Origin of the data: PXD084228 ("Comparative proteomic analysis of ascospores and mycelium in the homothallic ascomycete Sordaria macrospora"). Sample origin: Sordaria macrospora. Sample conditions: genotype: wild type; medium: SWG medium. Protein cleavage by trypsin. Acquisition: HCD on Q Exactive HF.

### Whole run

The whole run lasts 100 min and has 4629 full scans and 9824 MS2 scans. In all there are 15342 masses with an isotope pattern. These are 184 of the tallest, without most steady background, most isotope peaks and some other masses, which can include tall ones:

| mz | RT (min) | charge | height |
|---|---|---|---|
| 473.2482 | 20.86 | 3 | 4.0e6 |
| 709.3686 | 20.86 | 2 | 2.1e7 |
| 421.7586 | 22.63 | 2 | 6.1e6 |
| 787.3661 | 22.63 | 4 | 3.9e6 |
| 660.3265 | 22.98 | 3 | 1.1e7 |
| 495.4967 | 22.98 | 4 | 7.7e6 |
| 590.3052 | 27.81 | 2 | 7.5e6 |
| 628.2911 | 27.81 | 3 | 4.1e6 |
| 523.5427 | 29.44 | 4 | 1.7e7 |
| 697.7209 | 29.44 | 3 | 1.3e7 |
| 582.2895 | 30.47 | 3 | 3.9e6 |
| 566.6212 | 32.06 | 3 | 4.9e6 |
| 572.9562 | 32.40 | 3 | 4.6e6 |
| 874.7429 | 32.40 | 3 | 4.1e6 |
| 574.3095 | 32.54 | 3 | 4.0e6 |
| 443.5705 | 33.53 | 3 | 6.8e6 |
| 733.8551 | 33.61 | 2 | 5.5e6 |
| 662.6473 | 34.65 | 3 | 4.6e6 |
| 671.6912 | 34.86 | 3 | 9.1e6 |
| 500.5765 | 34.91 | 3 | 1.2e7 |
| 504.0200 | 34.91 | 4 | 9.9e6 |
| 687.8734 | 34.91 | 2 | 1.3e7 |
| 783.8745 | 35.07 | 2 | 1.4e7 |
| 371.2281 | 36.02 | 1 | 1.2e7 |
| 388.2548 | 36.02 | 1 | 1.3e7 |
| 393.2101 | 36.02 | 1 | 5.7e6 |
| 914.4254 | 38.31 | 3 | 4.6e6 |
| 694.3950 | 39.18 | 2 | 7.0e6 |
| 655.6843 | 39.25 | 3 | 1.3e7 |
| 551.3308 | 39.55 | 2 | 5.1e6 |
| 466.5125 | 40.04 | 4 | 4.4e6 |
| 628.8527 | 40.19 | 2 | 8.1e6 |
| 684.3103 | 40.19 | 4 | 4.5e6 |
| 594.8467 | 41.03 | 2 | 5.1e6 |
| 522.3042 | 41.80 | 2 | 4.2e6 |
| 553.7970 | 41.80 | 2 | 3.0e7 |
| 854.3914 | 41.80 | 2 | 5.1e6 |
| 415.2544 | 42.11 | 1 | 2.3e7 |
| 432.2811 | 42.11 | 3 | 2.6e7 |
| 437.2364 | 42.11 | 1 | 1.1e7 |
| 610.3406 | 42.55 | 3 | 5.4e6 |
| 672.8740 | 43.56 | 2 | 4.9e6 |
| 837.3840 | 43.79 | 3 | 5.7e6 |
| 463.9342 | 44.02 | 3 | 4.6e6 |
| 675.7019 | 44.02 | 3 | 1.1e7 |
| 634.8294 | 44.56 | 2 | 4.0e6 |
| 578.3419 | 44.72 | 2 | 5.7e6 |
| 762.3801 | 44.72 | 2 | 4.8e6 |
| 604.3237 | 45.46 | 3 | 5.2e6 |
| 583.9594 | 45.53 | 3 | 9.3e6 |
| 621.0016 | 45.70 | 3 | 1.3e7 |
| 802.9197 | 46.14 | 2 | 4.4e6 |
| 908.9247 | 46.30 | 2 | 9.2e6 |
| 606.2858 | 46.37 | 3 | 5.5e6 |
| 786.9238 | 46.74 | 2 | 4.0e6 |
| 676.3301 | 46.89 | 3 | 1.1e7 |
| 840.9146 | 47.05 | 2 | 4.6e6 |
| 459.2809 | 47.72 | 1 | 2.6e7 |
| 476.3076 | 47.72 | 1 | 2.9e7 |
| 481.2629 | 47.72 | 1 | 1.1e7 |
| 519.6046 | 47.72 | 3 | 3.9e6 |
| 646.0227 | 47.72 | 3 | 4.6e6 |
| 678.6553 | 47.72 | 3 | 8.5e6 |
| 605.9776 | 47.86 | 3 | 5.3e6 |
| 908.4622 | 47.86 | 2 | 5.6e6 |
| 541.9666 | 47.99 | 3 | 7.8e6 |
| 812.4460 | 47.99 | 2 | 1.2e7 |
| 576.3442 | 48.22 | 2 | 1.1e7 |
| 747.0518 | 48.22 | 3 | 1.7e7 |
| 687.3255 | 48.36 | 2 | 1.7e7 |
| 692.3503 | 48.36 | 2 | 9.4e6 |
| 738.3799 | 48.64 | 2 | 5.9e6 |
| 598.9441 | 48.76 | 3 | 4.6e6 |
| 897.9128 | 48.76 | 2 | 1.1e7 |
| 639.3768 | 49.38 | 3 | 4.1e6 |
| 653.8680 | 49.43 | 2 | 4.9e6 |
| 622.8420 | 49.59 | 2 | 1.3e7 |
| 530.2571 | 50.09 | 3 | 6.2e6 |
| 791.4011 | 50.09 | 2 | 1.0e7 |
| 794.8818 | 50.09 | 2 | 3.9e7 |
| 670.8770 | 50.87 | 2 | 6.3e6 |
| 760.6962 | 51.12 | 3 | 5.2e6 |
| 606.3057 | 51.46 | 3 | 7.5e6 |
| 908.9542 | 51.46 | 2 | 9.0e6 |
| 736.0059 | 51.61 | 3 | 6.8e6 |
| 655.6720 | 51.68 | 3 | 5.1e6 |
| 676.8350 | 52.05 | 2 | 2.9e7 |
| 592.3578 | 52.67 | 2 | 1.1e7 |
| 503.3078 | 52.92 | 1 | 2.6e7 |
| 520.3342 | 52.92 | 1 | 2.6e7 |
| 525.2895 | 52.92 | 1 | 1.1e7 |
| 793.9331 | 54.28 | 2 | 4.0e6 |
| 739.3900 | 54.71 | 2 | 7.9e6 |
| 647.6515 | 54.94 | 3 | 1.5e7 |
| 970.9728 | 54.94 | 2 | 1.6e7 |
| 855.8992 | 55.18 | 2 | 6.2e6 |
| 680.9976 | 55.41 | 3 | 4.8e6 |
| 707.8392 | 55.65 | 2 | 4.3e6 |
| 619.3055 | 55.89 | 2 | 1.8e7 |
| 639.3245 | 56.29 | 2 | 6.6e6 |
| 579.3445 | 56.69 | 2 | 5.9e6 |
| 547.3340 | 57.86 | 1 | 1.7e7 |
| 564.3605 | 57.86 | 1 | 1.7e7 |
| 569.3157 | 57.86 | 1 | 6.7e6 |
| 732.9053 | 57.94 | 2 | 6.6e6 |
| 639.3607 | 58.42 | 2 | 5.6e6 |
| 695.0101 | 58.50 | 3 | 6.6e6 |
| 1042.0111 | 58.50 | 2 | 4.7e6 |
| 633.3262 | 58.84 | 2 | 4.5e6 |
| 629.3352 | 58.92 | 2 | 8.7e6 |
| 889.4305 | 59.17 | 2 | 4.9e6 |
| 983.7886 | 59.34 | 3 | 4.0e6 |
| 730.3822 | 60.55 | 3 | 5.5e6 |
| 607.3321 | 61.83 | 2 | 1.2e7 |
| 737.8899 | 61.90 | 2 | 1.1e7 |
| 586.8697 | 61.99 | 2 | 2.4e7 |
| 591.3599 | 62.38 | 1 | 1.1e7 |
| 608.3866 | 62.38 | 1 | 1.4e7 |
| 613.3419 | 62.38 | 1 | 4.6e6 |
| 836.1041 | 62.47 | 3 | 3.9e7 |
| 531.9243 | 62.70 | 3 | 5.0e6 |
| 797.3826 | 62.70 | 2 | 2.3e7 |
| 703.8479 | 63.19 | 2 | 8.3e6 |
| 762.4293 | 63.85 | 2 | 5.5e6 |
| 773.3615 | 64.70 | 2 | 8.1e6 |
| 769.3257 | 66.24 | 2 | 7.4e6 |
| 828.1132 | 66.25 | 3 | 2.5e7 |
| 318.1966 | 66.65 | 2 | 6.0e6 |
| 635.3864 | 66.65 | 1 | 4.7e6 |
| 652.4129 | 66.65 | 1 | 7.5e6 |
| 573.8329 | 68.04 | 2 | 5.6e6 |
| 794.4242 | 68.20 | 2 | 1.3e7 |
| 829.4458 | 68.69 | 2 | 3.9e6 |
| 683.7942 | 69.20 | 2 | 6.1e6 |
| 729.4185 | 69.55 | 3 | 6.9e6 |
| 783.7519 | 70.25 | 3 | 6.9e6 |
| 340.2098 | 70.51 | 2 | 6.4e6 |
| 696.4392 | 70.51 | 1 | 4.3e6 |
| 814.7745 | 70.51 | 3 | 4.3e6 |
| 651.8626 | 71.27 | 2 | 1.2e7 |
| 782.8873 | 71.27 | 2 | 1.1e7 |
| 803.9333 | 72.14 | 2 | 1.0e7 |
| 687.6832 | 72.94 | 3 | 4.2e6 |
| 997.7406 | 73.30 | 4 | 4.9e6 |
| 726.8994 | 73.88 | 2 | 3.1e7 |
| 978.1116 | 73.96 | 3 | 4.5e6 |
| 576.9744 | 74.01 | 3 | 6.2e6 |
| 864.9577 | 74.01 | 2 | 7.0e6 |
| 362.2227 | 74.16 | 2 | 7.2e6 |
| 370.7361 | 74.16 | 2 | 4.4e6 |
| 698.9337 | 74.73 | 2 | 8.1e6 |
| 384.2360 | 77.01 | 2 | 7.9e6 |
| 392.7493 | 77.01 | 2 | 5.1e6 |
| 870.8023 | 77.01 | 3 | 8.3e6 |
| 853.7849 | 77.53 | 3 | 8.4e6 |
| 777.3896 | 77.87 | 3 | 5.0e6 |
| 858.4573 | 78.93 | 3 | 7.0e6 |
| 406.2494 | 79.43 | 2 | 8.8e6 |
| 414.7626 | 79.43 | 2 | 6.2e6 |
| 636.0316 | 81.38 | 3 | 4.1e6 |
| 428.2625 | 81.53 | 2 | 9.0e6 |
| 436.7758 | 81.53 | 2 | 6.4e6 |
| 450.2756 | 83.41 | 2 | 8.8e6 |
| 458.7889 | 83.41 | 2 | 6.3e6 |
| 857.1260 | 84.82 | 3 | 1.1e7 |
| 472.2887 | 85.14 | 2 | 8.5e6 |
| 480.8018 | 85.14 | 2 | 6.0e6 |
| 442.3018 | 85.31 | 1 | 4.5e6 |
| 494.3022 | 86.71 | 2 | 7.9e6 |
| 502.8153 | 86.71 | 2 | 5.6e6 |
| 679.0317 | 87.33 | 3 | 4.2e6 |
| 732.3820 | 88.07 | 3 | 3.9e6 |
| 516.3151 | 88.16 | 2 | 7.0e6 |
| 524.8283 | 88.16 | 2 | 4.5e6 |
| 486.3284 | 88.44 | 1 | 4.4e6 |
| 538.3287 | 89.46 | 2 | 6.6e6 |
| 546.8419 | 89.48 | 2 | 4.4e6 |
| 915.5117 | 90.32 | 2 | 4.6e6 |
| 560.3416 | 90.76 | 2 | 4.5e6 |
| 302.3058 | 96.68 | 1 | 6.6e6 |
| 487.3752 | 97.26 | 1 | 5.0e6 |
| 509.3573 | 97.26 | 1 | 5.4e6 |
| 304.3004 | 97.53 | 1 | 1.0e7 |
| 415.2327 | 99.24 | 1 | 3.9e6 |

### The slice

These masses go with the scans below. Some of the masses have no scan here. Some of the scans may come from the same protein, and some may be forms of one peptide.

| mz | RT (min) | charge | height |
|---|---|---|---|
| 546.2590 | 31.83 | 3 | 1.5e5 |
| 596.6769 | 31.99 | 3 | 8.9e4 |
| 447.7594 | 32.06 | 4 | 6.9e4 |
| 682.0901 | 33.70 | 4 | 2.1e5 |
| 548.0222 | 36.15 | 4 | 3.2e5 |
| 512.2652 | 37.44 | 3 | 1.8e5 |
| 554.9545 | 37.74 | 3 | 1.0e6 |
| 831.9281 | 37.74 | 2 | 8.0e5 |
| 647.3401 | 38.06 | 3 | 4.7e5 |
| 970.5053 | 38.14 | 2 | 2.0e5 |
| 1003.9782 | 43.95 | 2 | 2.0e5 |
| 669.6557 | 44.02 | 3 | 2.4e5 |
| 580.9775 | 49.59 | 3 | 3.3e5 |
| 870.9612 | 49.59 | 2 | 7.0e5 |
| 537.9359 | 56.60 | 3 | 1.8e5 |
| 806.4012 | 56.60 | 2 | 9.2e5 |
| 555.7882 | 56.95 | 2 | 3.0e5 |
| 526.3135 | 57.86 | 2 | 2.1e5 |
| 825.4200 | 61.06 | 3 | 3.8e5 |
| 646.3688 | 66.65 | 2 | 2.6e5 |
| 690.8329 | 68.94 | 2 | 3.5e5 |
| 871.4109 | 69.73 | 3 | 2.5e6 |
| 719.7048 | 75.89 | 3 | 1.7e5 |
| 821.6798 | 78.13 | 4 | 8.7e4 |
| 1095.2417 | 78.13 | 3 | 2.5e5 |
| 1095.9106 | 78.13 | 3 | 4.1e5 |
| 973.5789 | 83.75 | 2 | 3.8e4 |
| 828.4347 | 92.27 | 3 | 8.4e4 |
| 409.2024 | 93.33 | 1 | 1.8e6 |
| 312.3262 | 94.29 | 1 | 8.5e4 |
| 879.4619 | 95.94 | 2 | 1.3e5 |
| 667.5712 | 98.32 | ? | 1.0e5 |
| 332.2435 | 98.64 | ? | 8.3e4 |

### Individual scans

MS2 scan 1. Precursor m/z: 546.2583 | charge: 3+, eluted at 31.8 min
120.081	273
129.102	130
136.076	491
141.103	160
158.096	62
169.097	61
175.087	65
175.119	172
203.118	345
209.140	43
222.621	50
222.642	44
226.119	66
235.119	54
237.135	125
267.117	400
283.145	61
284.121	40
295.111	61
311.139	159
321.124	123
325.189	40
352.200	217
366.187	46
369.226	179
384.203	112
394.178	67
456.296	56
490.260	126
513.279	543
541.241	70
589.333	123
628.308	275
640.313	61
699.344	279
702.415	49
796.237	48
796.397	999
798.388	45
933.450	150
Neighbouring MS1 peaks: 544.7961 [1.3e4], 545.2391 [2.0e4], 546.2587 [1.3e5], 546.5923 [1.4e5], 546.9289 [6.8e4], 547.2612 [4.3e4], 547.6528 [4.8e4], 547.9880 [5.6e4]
Assignment: M[+15.9949]FYFVHPADGSPPR
P(correct): 99%
Source protein: Importin N-terminal domain-containing protein (SMACR_02502, A0A8S8ZG42)
Ion assignments: y1 (175.119) | y3 (369.226) | y5 (513.279) | y6 (628.308) | y7 (699.344) | y8 (796.397) | y9 (933.450) | b2 (295.111) | y1-NH3 (158.096) | y3-NH3 (352.200) | b3-CH4SO (394.178) | b5-CH4SO (640.313) | a2 (267.117) | internal-PA-CO (141.103) | internal-PA (169.097) | internal-VH-CO (209.140) | internal-HP (235.119) | internal-VH (237.135) | internal-FY-CO (283.145) | internal-FY (311.139) | internal-FVH (384.203) | immonium F (120.081) | immonium Y (136.076)

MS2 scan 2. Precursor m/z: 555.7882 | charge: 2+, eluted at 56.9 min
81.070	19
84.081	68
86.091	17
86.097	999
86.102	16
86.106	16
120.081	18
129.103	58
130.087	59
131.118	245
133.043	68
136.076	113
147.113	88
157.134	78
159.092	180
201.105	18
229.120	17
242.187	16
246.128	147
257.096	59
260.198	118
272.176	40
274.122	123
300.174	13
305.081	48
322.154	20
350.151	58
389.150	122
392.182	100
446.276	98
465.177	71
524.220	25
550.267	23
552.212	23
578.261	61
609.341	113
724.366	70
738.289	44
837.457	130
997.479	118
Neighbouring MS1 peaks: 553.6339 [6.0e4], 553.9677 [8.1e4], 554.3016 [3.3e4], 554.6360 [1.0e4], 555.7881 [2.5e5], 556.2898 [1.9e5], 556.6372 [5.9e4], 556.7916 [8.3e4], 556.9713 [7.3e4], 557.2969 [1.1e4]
Assignment: IC[+57.0215]LDYWLK
P(correct): 99%
Source protein: Importin N-terminal domain-containing protein (SMACR_02502, A0A8S8ZG42)
Ion assignments: y1 (147.113) | y2 (260.198) | y3 (446.276) | y4 (609.341) | y5 (724.366) | y6 (837.457) | y7 (997.479) | b2 (274.122) | y1-H2O (129.103) | y1-NH3 (130.087) | y2-H2O (242.187) | a2 (246.128) | internal-LD (229.120) | internal-YW-CO (322.154) | internal-YW (350.151) | internal-C[+57.0215]LD (389.150) | internal-LDY (392.182) | internal-DYW (465.177) | internal-C[+57.0215]LDY (552.212) | internal-LDYW (578.261) | immonium K-NH3 (84.081) | immonium L/I (86.097) | immonium C(cam) (133.043) | immonium Y (136.076) | immonium W (159.092)

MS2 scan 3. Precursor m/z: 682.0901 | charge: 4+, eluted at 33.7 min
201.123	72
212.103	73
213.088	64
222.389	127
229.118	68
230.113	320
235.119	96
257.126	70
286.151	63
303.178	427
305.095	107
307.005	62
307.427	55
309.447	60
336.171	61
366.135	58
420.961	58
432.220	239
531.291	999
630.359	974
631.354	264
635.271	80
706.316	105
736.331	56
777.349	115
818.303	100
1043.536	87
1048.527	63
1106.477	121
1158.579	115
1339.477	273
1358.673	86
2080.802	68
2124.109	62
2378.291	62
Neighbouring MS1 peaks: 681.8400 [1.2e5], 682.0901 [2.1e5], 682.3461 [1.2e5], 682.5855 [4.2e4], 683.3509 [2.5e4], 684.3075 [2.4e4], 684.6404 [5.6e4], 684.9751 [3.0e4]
Assignment: TQAGYNAAVAANPHTVN[+0.9840]GENIVVEQR isolated at M+1
P(correct): 85%
Close rivals: anything else (prob. 15%)
Source protein: Uncharacterized protein (SMACR_01977, A0A8S8ZPR4)
Ion assignments: y2 (303.178) | y3 (432.220) | y4 (531.291) | y5 (630.359) | y9 (1043.536) | y10 (1158.579) | y12 (1358.673) | b2 (230.113) | b6 (635.271) | b7 (706.316) | b8 (777.349) | y2-NH3 (286.151) | b2-H2O (212.103) | b2-NH3 (213.088) | internal-TV (201.123) | internal-VE (229.118) | internal-PH (235.119) | internal-QAG (257.126)

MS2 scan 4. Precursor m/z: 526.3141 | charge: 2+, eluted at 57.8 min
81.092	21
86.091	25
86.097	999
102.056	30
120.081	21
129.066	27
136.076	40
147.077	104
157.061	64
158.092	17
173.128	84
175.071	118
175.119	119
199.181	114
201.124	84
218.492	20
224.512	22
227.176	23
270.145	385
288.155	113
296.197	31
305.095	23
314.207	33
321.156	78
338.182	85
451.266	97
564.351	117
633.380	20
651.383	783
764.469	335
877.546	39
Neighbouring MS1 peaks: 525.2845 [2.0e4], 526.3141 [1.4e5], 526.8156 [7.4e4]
Assignment: SSLISLLYR
P(correct): 99%
Source protein: U-box domain-containing protein (SMACR_04077, A0A8S8ZK50)
Ion assignments: y1 (175.119) | y2 (338.182) | y3 (451.266) | y4 (564.351) | y5 (651.383) | y6 (764.469) | y7 (877.546) | b2 (175.071) | b3 (288.155) | y1-NH3 (158.092) | y2-NH3 (321.156) | b2-H2O (157.061) | b3-H2O (270.145) | a2 (147.077) | internal-SL-CO (173.128) | internal-LI-CO (199.181) | internal-SL (201.124) | internal-LI (227.176) | internal-SLI-H2O (296.197) | internal-SLI (314.207) | immonium L/I (86.097) | immonium Y (136.076)

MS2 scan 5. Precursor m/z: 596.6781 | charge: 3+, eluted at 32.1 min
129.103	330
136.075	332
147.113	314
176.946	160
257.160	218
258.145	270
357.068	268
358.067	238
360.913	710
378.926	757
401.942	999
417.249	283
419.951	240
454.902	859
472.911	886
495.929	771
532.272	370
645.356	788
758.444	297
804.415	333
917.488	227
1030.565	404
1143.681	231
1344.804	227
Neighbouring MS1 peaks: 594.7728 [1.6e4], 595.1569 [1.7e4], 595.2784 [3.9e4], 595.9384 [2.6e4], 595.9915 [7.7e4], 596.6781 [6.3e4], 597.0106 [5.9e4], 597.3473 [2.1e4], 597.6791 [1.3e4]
Assignment: LAHRPNDLLLLDAAQK
P(correct): 90%
Source protein: U-box domain-containing protein (SMACR_04077, A0A8S8ZK50)
Ion assignments: y1 (147.113) | y4 (417.249) | y5 (532.272) | y6 (645.356) | y7 (758.444) | b7 (804.415) | b8 (917.488) | b9 (1030.565) | b10 (1143.681) | y1-H2O (129.103) | y2-H2O (257.160) | y2-NH3 (258.145)

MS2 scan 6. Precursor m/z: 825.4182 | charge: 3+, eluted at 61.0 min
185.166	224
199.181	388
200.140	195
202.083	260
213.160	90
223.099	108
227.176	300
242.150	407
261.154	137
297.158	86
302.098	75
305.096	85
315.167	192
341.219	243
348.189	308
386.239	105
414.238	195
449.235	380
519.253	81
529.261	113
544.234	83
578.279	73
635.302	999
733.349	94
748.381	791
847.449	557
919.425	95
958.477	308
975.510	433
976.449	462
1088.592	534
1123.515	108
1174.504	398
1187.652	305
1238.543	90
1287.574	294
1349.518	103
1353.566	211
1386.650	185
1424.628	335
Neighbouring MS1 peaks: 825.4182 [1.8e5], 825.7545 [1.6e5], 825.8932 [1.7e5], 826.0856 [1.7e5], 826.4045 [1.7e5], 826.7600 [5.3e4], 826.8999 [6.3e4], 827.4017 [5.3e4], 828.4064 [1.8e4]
Assignment: ISNVDSQGSGDNIVIQVIGETSNK
P(correct): 99%
Source protein: Uncharacterized protein (SMACR_01977, A0A8S8ZPR4)
Ion assignments: y2 (261.154) | y3 (348.189) | y4 (449.235) | y5 (578.279) | y6 (635.302) | y7 (748.381) | y8 (847.449) | y9 (975.510) | y10 (1088.592) | y11 (1187.652) | b3 (315.167) | b4 (414.238) | b5 (529.261) | b12 (1174.504) | b13 (1287.574) | b14 (1386.650) | y9-NH3 (958.477) | b3-H2O (297.158) | a4 (386.239) | internal-IV-CO (185.166) | internal-SN (202.083) | internal-IV (213.160) | internal-IQ (242.150) | internal-VIQ (341.219)

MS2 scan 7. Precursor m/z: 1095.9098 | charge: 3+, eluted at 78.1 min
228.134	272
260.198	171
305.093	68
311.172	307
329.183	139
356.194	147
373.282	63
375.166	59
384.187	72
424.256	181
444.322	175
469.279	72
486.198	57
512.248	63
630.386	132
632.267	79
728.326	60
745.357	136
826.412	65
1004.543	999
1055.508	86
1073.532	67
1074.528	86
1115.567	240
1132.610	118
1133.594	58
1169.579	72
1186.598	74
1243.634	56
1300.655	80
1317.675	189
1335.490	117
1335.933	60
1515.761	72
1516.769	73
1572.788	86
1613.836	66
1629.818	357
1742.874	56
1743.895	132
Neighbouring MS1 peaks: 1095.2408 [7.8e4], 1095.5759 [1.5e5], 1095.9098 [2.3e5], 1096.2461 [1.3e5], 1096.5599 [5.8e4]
Assignment: NITLQC[+57.0215]LTEIGGLQIGGPTGQQPNYGEALIK isolated at M+2
P(correct): 98%
Source protein: Importin N-terminal domain-containing protein (SMACR_02502, A0A8S8ZG42)
Ion assignments: y2 (260.198) | y3 (373.282) | y4 (444.322) | y6 (630.386) | y9 (1004.543) | y10 (1132.610) | y12 (1317.675) | y14 (1515.761) | y15 (1572.788) | y16 (1629.818) | y17 (1742.874) | b2 (228.134) | b3 (329.183) | b9 (1073.532) | b10 (1186.598) | b11 (1243.634) | b12 (1300.655) | y10-NH3 (1115.567) | b3-H2O (311.172) | b4-H2O (424.256) | b7-NH3 (826.412) | b9-H2O (1055.508) | b10-NH3 (1169.579) | internal-GGLQ (356.194) | internal-PNY (375.166) | internal-PTGQ (384.187) | internal-PTGQQ (512.248) | internal-PNYGEA (632.267) | b9 M+1 (1074.528) | y14 M+1 (1516.769)

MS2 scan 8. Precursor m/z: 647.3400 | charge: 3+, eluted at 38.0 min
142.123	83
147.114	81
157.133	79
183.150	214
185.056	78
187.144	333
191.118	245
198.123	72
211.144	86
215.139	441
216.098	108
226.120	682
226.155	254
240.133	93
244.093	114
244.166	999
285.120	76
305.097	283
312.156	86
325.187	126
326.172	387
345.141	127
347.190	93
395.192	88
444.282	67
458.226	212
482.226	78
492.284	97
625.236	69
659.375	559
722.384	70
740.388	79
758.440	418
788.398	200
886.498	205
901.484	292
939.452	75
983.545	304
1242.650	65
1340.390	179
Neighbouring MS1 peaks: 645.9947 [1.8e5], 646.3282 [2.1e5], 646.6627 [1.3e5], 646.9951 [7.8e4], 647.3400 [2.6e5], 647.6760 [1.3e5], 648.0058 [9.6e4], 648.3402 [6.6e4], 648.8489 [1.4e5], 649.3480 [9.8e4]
Assignment: LTDQPLDSSPQVNTSLPK
P(correct): 99%
Source protein: 3-isopropylmalate dehydratase (SMACR_01760, A0A8S8ZY95)
Ion assignments: y1 (147.114) | y2 (244.166) | y4 (444.282) | y6 (659.375) | y7 (758.440) | y8 (886.498) | y9 (983.545) | y9++ (492.284) | b2 (215.139) | b4 (458.226) | y2-H2O (226.155) | b3-H2O (312.156) | b9-H2O (939.452) | a2 (187.144) | internal-PL-CO (183.150) | internal-QP-CO (198.123) | internal-PL (211.144) | internal-NT (216.098) | internal-QP (226.120) | internal-DQ (244.093) | internal-PQV (325.187) | internal-PLD (326.172) | internal-TDQ (345.141)

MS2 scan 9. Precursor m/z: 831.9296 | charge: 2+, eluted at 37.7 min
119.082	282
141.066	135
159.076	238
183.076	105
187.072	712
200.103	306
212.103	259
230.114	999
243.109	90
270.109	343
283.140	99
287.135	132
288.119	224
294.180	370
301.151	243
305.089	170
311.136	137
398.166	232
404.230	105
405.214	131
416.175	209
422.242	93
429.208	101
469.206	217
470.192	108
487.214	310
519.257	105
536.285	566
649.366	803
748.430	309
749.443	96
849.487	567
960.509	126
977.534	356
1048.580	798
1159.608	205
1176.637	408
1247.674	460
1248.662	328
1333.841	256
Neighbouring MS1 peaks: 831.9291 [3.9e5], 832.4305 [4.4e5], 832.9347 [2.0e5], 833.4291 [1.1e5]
Assignment: GETQAQAQTVLNQFK
P(correct): 99%
Source protein: Importin N-terminal domain-containing protein (SMACR_02502, A0A8S8ZG42)
Ion assignments: y2 (294.180) | y3 (422.242) | y4 (536.285) | y5 (649.366) | y6 (748.430) | y7 (849.487) | y8 (977.534) | y9 (1048.580) | y10 (1176.637) | y11 (1247.674) | b2 (187.072) | b3 (288.119) | b4 (416.175) | b5 (487.214) | y3-H2O (404.230) | y3-NH3 (405.214) | y4-NH3 (519.257) | y8-NH3 (960.509) | y10-NH3 (1159.608) | b3-H2O (270.109) | b4-H2O (398.166) | b5-H2O (469.206) | b5-NH3 (470.192) | a2 (159.076) | internal-QA (200.103) | internal-TQ-H2O (212.103) | internal-TQ (230.114) | internal-NQ (243.109) | internal-TQA-H2O (283.140) | internal-TQA (301.151) | internal-TQAQ (429.208)

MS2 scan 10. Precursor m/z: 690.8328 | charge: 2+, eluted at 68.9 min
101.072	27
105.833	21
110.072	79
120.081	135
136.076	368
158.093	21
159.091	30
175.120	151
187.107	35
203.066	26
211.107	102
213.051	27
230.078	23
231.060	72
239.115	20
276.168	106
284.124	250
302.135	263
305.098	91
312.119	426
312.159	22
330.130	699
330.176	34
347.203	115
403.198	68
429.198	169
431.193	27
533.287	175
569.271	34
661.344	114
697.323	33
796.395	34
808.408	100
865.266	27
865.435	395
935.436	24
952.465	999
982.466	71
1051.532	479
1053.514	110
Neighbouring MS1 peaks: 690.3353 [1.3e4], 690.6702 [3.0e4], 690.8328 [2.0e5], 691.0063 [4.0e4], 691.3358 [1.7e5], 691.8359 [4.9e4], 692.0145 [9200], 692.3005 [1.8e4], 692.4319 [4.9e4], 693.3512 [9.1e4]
Assignment: none found

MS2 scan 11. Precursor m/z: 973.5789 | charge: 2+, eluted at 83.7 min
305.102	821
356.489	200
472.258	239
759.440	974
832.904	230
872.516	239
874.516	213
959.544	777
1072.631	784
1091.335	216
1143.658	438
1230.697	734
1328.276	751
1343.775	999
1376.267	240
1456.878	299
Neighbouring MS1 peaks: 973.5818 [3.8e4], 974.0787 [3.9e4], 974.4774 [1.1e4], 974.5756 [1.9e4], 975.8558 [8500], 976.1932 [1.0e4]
Assignment: AATFVILSALSIPVISTSR
P(correct): 90%
Source protein: Eukaryotic translation initiation factor 3 subunit A (TIF32, A0A8S8ZVP5)
Ion assignments: y7 (759.440) | y8 (872.516) | y9 (959.544) | y10 (1072.631) | y11 (1143.658) | y12 (1230.697) | y13 (1343.775) | y14 (1456.878) | b9 (874.516) | b5-H2O (472.258)

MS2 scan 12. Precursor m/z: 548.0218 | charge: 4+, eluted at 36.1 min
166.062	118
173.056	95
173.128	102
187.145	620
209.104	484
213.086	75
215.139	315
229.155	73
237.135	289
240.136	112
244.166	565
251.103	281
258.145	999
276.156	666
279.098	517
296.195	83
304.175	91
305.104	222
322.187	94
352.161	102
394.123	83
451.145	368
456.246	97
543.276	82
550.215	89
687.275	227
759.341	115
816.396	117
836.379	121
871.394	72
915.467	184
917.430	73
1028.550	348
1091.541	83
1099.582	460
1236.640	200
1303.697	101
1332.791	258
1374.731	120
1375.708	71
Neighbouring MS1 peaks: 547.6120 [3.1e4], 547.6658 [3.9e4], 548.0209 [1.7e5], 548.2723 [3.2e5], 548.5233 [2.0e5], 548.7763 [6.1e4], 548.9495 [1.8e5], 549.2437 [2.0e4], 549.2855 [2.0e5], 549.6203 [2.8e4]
Assignment: GAGDYDVHALVVRPSNFDEK
P(correct): 90%
Source protein: Dipeptidyl-peptidase V (SMACR_04565, A0A8S9A5Q7)
Ion assignments: y2 (276.156) | y7 (836.379) | y9 (1091.541) | y11 (1303.697) | y12 (1374.731) | y2-H2O (258.145) | internal-HAL (322.187) | internal-DVH (352.161) | internal-DYD (394.123) | internal-GDYD (451.145)

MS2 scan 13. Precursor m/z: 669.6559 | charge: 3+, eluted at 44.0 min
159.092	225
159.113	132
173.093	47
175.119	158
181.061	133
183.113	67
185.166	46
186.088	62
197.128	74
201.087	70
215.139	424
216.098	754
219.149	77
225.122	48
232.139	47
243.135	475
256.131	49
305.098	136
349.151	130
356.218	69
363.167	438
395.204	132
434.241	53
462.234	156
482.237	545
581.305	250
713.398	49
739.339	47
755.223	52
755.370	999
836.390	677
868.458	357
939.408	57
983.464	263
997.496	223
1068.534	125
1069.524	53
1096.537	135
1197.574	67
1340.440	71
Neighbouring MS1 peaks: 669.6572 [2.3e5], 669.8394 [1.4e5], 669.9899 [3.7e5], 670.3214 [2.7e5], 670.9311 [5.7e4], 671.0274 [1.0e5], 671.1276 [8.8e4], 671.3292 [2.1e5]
Assignment: SQFVYGQEAEISSVSYGR
P(correct): 99%
Source protein: Uncharacterized protein (SMACR_01977, A0A8S8ZPR4)
Ion assignments: y1 (175.119) | y2 (232.139) | y3 (395.204) | y4 (482.237) | y5 (581.305) | y7 (755.370) | y8 (868.458) | y9 (997.496) | y10 (1068.534) | y11 (1197.574) | b2 (216.098) | b3 (363.167) | b4 (462.234) | a4 (434.241) | internal-EA-CO (173.093) | internal-GQ (186.088) | internal-EA (201.087) | internal-EI-CO (215.139) | internal-EI-H2O (225.122) | internal-EI (243.135) | internal-YGQ (349.151)

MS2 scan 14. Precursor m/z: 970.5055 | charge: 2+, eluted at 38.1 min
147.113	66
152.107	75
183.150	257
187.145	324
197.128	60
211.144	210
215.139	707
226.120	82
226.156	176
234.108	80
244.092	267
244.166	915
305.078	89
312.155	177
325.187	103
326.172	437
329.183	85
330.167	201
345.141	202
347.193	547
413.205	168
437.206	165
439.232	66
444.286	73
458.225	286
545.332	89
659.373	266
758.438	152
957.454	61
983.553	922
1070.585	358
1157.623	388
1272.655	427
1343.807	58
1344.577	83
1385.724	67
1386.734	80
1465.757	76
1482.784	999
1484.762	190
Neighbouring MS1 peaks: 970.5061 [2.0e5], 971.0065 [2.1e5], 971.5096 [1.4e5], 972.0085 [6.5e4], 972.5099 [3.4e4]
Same neutral mass as scan 8, at another charge and at about the same time. Recurring here: scan 8's b2, b4, y1, y2, y4, y6, y7 and y9.
Assignment: LTDQPLDSSPQVNTSLPK
P(correct): 99%
Source protein: 3-isopropylmalate dehydratase (SMACR_01760, A0A8S8ZY95)
Ion assignments: y1 (147.113) | y2 (244.166) | y4 (444.286) | y5 (545.332) | y6 (659.373) | y7 (758.438) | y9 (983.553) | y10 (1070.585) | y11 (1157.623) | y12 (1272.655) | y13 (1385.724) | y14 (1482.784) | b2 (215.139) | b3 (330.167) | b4 (458.225) | b9 (957.454) | y2-H2O (226.156) | y14-NH3 (1465.757) | b2-H2O (197.128) | b3-H2O (312.155) | a2 (187.145) | internal-PL-CO (183.150) | internal-PL (211.144) | internal-QP (226.120) | internal-DQ (244.092) | internal-PQV (325.187) | internal-PLD (326.172) | internal-TDQ (345.141) | internal-PLDS (413.205) | internal-PQVN (439.232) | y13 M+1 (1386.734)

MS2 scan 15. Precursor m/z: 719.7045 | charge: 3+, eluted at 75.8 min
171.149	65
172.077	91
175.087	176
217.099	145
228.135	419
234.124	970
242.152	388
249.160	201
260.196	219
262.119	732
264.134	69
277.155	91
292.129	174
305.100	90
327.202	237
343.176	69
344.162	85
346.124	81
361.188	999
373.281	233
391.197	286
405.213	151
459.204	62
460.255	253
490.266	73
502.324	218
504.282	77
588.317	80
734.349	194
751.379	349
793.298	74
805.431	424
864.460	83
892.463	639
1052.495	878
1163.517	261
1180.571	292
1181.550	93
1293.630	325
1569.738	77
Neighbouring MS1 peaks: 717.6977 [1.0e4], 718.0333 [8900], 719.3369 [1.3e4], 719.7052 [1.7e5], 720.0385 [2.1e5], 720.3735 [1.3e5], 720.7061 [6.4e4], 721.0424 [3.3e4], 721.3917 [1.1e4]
Assignment: NFVVQYILQC[+57.0215]SSSEELLK
P(correct): 99%
Source protein: Importin N-terminal domain-containing protein (SMACR_02502, A0A8S8ZG42)
Ion assignments: y2 (260.196) | y3 (373.281) | y4 (502.324) | y7 (805.431) | y8 (892.463) | y9 (1052.495) | y11 (1293.630) | b2 (262.119) | b3 (361.188) | b4 (460.255) | b5 (588.317) | b6 (751.379) | b7 (864.460) | y10-NH3 (1163.517) | b3-H2O (343.176) | b3-NH3 (344.162) | b6-NH3 (734.349) | a2 (234.124) | internal-VQ (228.135) | internal-LQ (242.152) | internal-YI-CO (249.160) | internal-QY-CO (264.134) | internal-YI (277.155) | internal-QY (292.129) | internal-VVQ (327.202) | internal-SEE (346.124) | internal-VQY (391.197) | internal-QYI (405.213) | internal-VVQY (490.266) | internal-VQYI (504.282)

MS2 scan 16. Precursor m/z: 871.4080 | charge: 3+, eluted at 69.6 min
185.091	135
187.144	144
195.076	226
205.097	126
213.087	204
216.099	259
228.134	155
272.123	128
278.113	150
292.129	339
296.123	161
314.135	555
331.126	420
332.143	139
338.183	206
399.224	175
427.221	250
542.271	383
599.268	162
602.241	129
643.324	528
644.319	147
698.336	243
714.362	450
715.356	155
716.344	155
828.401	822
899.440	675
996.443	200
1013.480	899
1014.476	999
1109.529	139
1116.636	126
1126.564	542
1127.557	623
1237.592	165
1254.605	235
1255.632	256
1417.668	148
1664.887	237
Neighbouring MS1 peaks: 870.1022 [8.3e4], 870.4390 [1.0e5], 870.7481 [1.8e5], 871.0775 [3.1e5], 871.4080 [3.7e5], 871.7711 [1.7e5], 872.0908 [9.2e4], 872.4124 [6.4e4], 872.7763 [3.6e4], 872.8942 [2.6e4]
Assignment: no confident match

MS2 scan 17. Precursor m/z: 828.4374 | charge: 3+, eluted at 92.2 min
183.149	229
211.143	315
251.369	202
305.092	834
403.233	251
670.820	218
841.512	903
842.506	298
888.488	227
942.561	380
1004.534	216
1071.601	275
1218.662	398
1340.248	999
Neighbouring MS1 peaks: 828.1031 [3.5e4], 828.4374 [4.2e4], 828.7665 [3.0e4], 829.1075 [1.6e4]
Assignment: FC[+57.0215]NWIPLGYIFETPLIETLR isolated at M+1
P(correct): 55%
Close rivals: anything else (prob. 45%)
Source protein: Importin N-terminal domain-containing protein (SMACR_02502, A0A8S8ZG42), if the peptide is right
Ion assignments: y7 (841.512) | y8 (942.561) | y9 (1071.601) | y10 (1218.662)

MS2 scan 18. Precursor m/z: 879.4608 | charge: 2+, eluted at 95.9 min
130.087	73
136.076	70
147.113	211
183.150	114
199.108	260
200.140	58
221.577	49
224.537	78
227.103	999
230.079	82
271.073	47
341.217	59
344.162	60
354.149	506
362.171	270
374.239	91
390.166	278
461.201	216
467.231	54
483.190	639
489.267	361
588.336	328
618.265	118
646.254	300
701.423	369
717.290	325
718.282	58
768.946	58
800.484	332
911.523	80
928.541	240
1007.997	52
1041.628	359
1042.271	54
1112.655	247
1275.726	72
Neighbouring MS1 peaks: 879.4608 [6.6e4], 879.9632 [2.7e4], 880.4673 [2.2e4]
Assignment: C[+39.9949]LPEYALQVIVDNLK
P(correct): 70%
Close rivals: anything else (prob. 30%)
Source protein: U-box domain-containing protein (SMACR_04077, A0A8S8ZK50), if the peptide is right
Ion assignments: y1 (147.113) | y3 (374.239) | y4 (489.267) | y5 (588.336) | y6 (701.423) | y7 (800.484) | y8 (928.541) | y9 (1041.628) | y10 (1112.655) | y11 (1275.726) | b3 (354.149) | b4 (483.190) | b5 (646.254) | b6 (717.290) | y1-NH3 (130.087) | y8-NH3 (911.523) | internal-PE-CO (199.108) | internal-PE (227.103) | internal-DN (230.079) | internal-LQV (341.217) | internal-PEY (390.166) | internal-PEYA (461.201) | immonium Y (136.076)

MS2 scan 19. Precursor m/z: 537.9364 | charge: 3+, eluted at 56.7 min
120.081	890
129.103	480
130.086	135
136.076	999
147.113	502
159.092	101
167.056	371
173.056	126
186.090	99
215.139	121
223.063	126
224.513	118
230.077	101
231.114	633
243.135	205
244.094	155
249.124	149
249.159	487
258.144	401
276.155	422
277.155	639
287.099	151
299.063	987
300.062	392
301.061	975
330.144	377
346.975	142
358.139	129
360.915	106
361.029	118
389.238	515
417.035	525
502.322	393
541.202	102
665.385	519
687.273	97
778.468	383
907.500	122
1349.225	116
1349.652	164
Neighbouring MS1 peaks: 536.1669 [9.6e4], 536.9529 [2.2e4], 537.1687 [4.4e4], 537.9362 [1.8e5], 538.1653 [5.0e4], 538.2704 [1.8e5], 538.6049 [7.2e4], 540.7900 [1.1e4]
Assignment: EFAGDNAELYLLEK
P(correct): 99%
Source protein: Importin N-terminal domain-containing protein (SMACR_02502, A0A8S8ZG42)
Ion assignments: y1 (147.113) | y2 (276.155) | y3 (389.238) | y4 (502.322) | y5 (665.385) | y6 (778.468) | y1-H2O (129.103) | y1-NH3 (130.086) | y2-H2O (258.144) | b3-H2O (330.144) | b7-H2O (687.273) | a2 (249.124) | internal-GD (173.056) | internal-EL-CO (215.139) | internal-DN (230.077) | internal-EL (243.135) | internal-AGD (244.094) | internal-LY-CO (249.159) | internal-LY (277.155) | internal-GDN (287.099) | immonium F (120.081) | immonium Y (136.076)

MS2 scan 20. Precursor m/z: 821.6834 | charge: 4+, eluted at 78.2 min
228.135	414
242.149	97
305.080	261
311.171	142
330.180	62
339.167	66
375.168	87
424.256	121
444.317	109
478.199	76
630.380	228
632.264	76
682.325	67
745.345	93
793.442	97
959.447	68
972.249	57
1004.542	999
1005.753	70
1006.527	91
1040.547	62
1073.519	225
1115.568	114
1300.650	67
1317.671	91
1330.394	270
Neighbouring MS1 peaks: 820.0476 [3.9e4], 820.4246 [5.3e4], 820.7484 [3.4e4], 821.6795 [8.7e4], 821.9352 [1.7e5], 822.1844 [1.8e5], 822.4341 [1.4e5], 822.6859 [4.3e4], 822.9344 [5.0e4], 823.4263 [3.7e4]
Assignment: NITLQC[+57.0215]LTEIGGLQIGGPTGQQPNYGEALIK
P(correct): 90%
Source protein: Importin N-terminal domain-containing protein (SMACR_02502, A0A8S8ZG42)
Ion assignments: y4 (444.317) | y6 (630.380) | y7 (793.442) | y9 (1004.542) | y12 (1317.671) | b2 (228.135) | b9 (1073.519) | b12 (1300.650) | y10-NH3 (1115.568) | y21-H2O++ (1040.547) | b3-H2O (311.171) | b4-H2O (424.256) | internal-LQ (242.149) | internal-C[+57.0215]LT (375.168) | internal-PNYGEA (632.264)

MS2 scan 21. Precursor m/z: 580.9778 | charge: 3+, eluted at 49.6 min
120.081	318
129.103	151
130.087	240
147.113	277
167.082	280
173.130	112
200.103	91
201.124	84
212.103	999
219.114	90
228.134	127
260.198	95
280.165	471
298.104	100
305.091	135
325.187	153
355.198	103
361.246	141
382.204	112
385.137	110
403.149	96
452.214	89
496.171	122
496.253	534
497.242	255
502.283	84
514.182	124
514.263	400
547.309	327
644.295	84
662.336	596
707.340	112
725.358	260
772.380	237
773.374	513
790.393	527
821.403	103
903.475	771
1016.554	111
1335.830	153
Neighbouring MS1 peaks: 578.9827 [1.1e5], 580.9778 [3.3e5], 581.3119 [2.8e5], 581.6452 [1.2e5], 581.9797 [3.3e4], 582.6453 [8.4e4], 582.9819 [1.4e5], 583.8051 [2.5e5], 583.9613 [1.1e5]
Assignment: QASLNPNILQDADTIK
P(correct): 99%
Source protein: Importin N-terminal domain-containing protein (SMACR_02502, A0A8S8ZG42)
Ion assignments: y1 (147.113) | y2 (260.198) | y3 (361.246) | y5 (547.309) | y6 (662.336) | y7 (790.393) | y8 (903.475) | y9 (1016.554) | b2 (200.103) | b5 (514.263) | b7 (725.358) | y1-H2O (129.103) | y1-NH3 (130.087) | y7-H2O (772.380) | y7-NH3 (773.374) | b4-H2O (382.204) | b5-H2O (496.253) | b5-NH3 (497.242) | b7-H2O (707.340) | internal-SL-CO (173.130) | internal-SL (201.124) | internal-NP (212.103) | internal-LN (228.134) | internal-LNP (325.187) | internal-DADT (403.149)

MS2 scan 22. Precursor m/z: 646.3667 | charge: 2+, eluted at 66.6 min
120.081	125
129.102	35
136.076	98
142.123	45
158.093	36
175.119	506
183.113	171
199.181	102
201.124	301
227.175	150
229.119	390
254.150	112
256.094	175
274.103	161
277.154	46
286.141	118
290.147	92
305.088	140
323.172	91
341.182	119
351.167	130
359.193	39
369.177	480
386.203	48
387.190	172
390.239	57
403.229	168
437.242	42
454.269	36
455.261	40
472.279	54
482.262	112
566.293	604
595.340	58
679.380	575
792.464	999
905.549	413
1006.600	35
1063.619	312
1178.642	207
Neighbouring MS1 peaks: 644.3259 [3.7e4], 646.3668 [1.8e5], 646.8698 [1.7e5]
Assignment: LDGTILLYIDR
P(correct): 99%
Source protein: 3-isopropylmalate dehydratase (SMACR_01760, A0A8S8ZY95)
Ion assignments: y1 (175.119) | y2 (290.147) | y3 (403.229) | y4 (566.293) | y5 (679.380) | y6 (792.464) | y7 (905.549) | y8 (1006.600) | y9 (1063.619) | y10 (1178.642) | b2 (229.119) | b3 (286.141) | b4 (387.190) | y1-NH3 (158.093) | y3-NH3 (386.203) | b4-H2O (369.177) | b5-H2O (482.262) | a2 (201.124) | a4 (359.193) | internal-IL-CO (199.181) | internal-IL (227.175) | internal-DGT-H2O (256.094) | internal-DGT (274.103) | internal-LY (277.154) | internal-LLY (390.239) | immonium Y (136.076)

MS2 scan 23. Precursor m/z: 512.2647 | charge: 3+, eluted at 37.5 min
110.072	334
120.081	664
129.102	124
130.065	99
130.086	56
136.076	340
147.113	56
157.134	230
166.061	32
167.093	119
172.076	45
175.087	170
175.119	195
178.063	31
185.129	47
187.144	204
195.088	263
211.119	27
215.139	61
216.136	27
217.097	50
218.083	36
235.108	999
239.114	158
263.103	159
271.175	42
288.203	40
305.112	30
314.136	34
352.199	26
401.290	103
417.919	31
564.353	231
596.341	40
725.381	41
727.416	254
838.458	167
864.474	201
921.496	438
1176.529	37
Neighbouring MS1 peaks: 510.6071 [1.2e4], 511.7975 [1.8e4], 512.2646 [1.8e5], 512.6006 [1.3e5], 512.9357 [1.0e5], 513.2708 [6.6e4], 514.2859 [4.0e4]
Assignment: DFLTHGHYYLIR
P(correct): 99%
Source protein: Importin N-terminal domain-containing protein (SMACR_02502, A0A8S8ZG42)
Ion assignments: y1 (175.119) | y2 (288.203) | y3 (401.290) | y4 (564.353) | y5 (727.416) | y6 (864.474) | y7 (921.496) | b2 (263.103) | y2-NH3 (271.175) | a2 (235.108) | internal-HG-CO (167.093) | internal-LT-CO (187.144) | internal-HG (195.088) | internal-TH-CO (211.119) | internal-LT (215.139) | internal-TH (239.114) | internal-LTH (352.199) | immonium H (110.072) | immonium F (120.081) | immonium Y (136.076)

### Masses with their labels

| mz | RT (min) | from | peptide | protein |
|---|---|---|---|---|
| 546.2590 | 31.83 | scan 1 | M[+15.9949]FYFVHPADGSPPR | Importin N-terminal domain-containing protein (A0A8S8ZG42) |
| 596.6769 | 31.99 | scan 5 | LAHRPNDLLLLDAAQK | U-box domain-containing protein (A0A8S8ZK50) |
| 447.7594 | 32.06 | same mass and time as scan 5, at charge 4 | LAHRPNDLLLLDAAQK | U-box domain-containing protein (A0A8S8ZK50) |
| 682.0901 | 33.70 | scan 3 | TQAGYNAAVAANPHTVN[+0.9840]GENIVVEQR isolated at M+1 | Uncharacterized protein (A0A8S8ZPR4) |
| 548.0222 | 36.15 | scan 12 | GAGDYDVHALVVRPSNFDEK | Dipeptidyl-peptidase V (A0A8S9A5Q7) |
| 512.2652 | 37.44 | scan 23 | DFLTHGHYYLIR | Importin N-terminal domain-containing protein (A0A8S8ZG42) |
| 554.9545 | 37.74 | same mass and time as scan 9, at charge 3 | GETQAQAQTVLNQFK | Importin N-terminal domain-containing protein (A0A8S8ZG42) |
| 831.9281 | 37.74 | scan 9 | GETQAQAQTVLNQFK | Importin N-terminal domain-containing protein (A0A8S8ZG42) |
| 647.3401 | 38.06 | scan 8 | LTDQPLDSSPQVNTSLPK | 3-isopropylmalate dehydratase (A0A8S8ZY95) |
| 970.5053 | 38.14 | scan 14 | LTDQPLDSSPQVNTSLPK | 3-isopropylmalate dehydratase (A0A8S8ZY95) |
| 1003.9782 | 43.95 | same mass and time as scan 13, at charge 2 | SQFVYGQEAEISSVSYGR | Uncharacterized protein (A0A8S8ZPR4) |
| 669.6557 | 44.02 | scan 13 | SQFVYGQEAEISSVSYGR | Uncharacterized protein (A0A8S8ZPR4) |
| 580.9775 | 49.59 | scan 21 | QASLNPNILQDADTIK | Importin N-terminal domain-containing protein (A0A8S8ZG42) |
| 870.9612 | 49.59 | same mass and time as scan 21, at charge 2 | QASLNPNILQDADTIK | Importin N-terminal domain-containing protein (A0A8S8ZG42) |
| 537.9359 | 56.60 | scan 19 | EFAGDNAELYLLEK | Importin N-terminal domain-containing protein (A0A8S8ZG42) |
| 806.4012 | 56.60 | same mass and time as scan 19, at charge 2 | EFAGDNAELYLLEK | Importin N-terminal domain-containing protein (A0A8S8ZG42) |
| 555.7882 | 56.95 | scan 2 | IC[+57.0215]LDYWLK | Importin N-terminal domain-containing protein (A0A8S8ZG42) |
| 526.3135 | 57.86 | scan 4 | SSLISLLYR | U-box domain-containing protein (A0A8S8ZK50) |
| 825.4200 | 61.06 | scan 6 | ISNVDSQGSGDNIVIQVIGETSNK | Uncharacterized protein (A0A8S8ZPR4) |
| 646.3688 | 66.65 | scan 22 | LDGTILLYIDR | 3-isopropylmalate dehydratase (A0A8S8ZY95) |
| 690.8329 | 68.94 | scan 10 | no label | - |
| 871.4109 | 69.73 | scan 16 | no label | - |
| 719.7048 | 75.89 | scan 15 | NFVVQYILQC[+57.0215]SSSEELLK | Importin N-terminal domain-containing protein (A0A8S8ZG42) |
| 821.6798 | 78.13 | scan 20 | NITLQC[+57.0215]LTEIGGLQIGGPTGQQPNYGEALIK | Importin N-terminal domain-containing protein (A0A8S8ZG42) |
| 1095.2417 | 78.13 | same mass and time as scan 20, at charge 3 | NITLQC[+57.0215]LTEIGGLQIGGPTGQQPNYGEALIK | Importin N-terminal domain-containing protein (A0A8S8ZG42) |
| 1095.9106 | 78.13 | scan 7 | NITLQC[+57.0215]LTEIGGLQIGGPTGQQPNYGEALIK isolated at M+2 | Importin N-terminal domain-containing protein (A0A8S8ZG42) |
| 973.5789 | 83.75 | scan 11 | AATFVILSALSIPVISTSR | TIF32 |
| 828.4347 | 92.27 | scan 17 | FC[+57.0215]NWIPLGYIFETPLIETLR isolated at M+1 (uncertain) | Importin N-terminal domain-containing protein (A0A8S8ZG42), if the peptide is right |
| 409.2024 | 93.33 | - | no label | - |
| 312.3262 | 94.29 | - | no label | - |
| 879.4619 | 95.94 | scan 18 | C[+39.9949]LPEYALQVIVDNLK (uncertain) | U-box domain-containing protein (A0A8S8ZK50), if the peptide is right |
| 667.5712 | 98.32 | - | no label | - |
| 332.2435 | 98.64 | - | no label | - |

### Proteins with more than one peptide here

- Scans 1, 2, 7, 9, 15, 19, 20, 21 and 23: 8 peptides of Importin N-terminal domain-containing protein (SMACR_02502, A0A8S8ZG42). These scans cover residues 20-34, 84-101, 242-272, 331-342, 354-361, 669-684, 949-962 and 1033-1046 of its 1078 residues. Scan 17 may belong here too.
- Scans 3, 6 and 13: 3 peptides of Uncharacterized protein (SMACR_01977, A0A8S8ZPR4). These scans cover residues 70-87, 106-129 and 445-470 of its 537 residues.
- Scans 4 and 5: 2 peptides of U-box domain-containing protein (SMACR_04077, A0A8S8ZK50). These scans cover residues 565-580 and 702-710 of its 1103 residues. Scan 18 may belong here too.
- Scans 8, 14 and 22: 2 peptides of 3-isopropylmalate dehydratase (SMACR_01760, A0A8S8ZY95). These scans cover residues 25-35 and 523-540 of its 784 residues.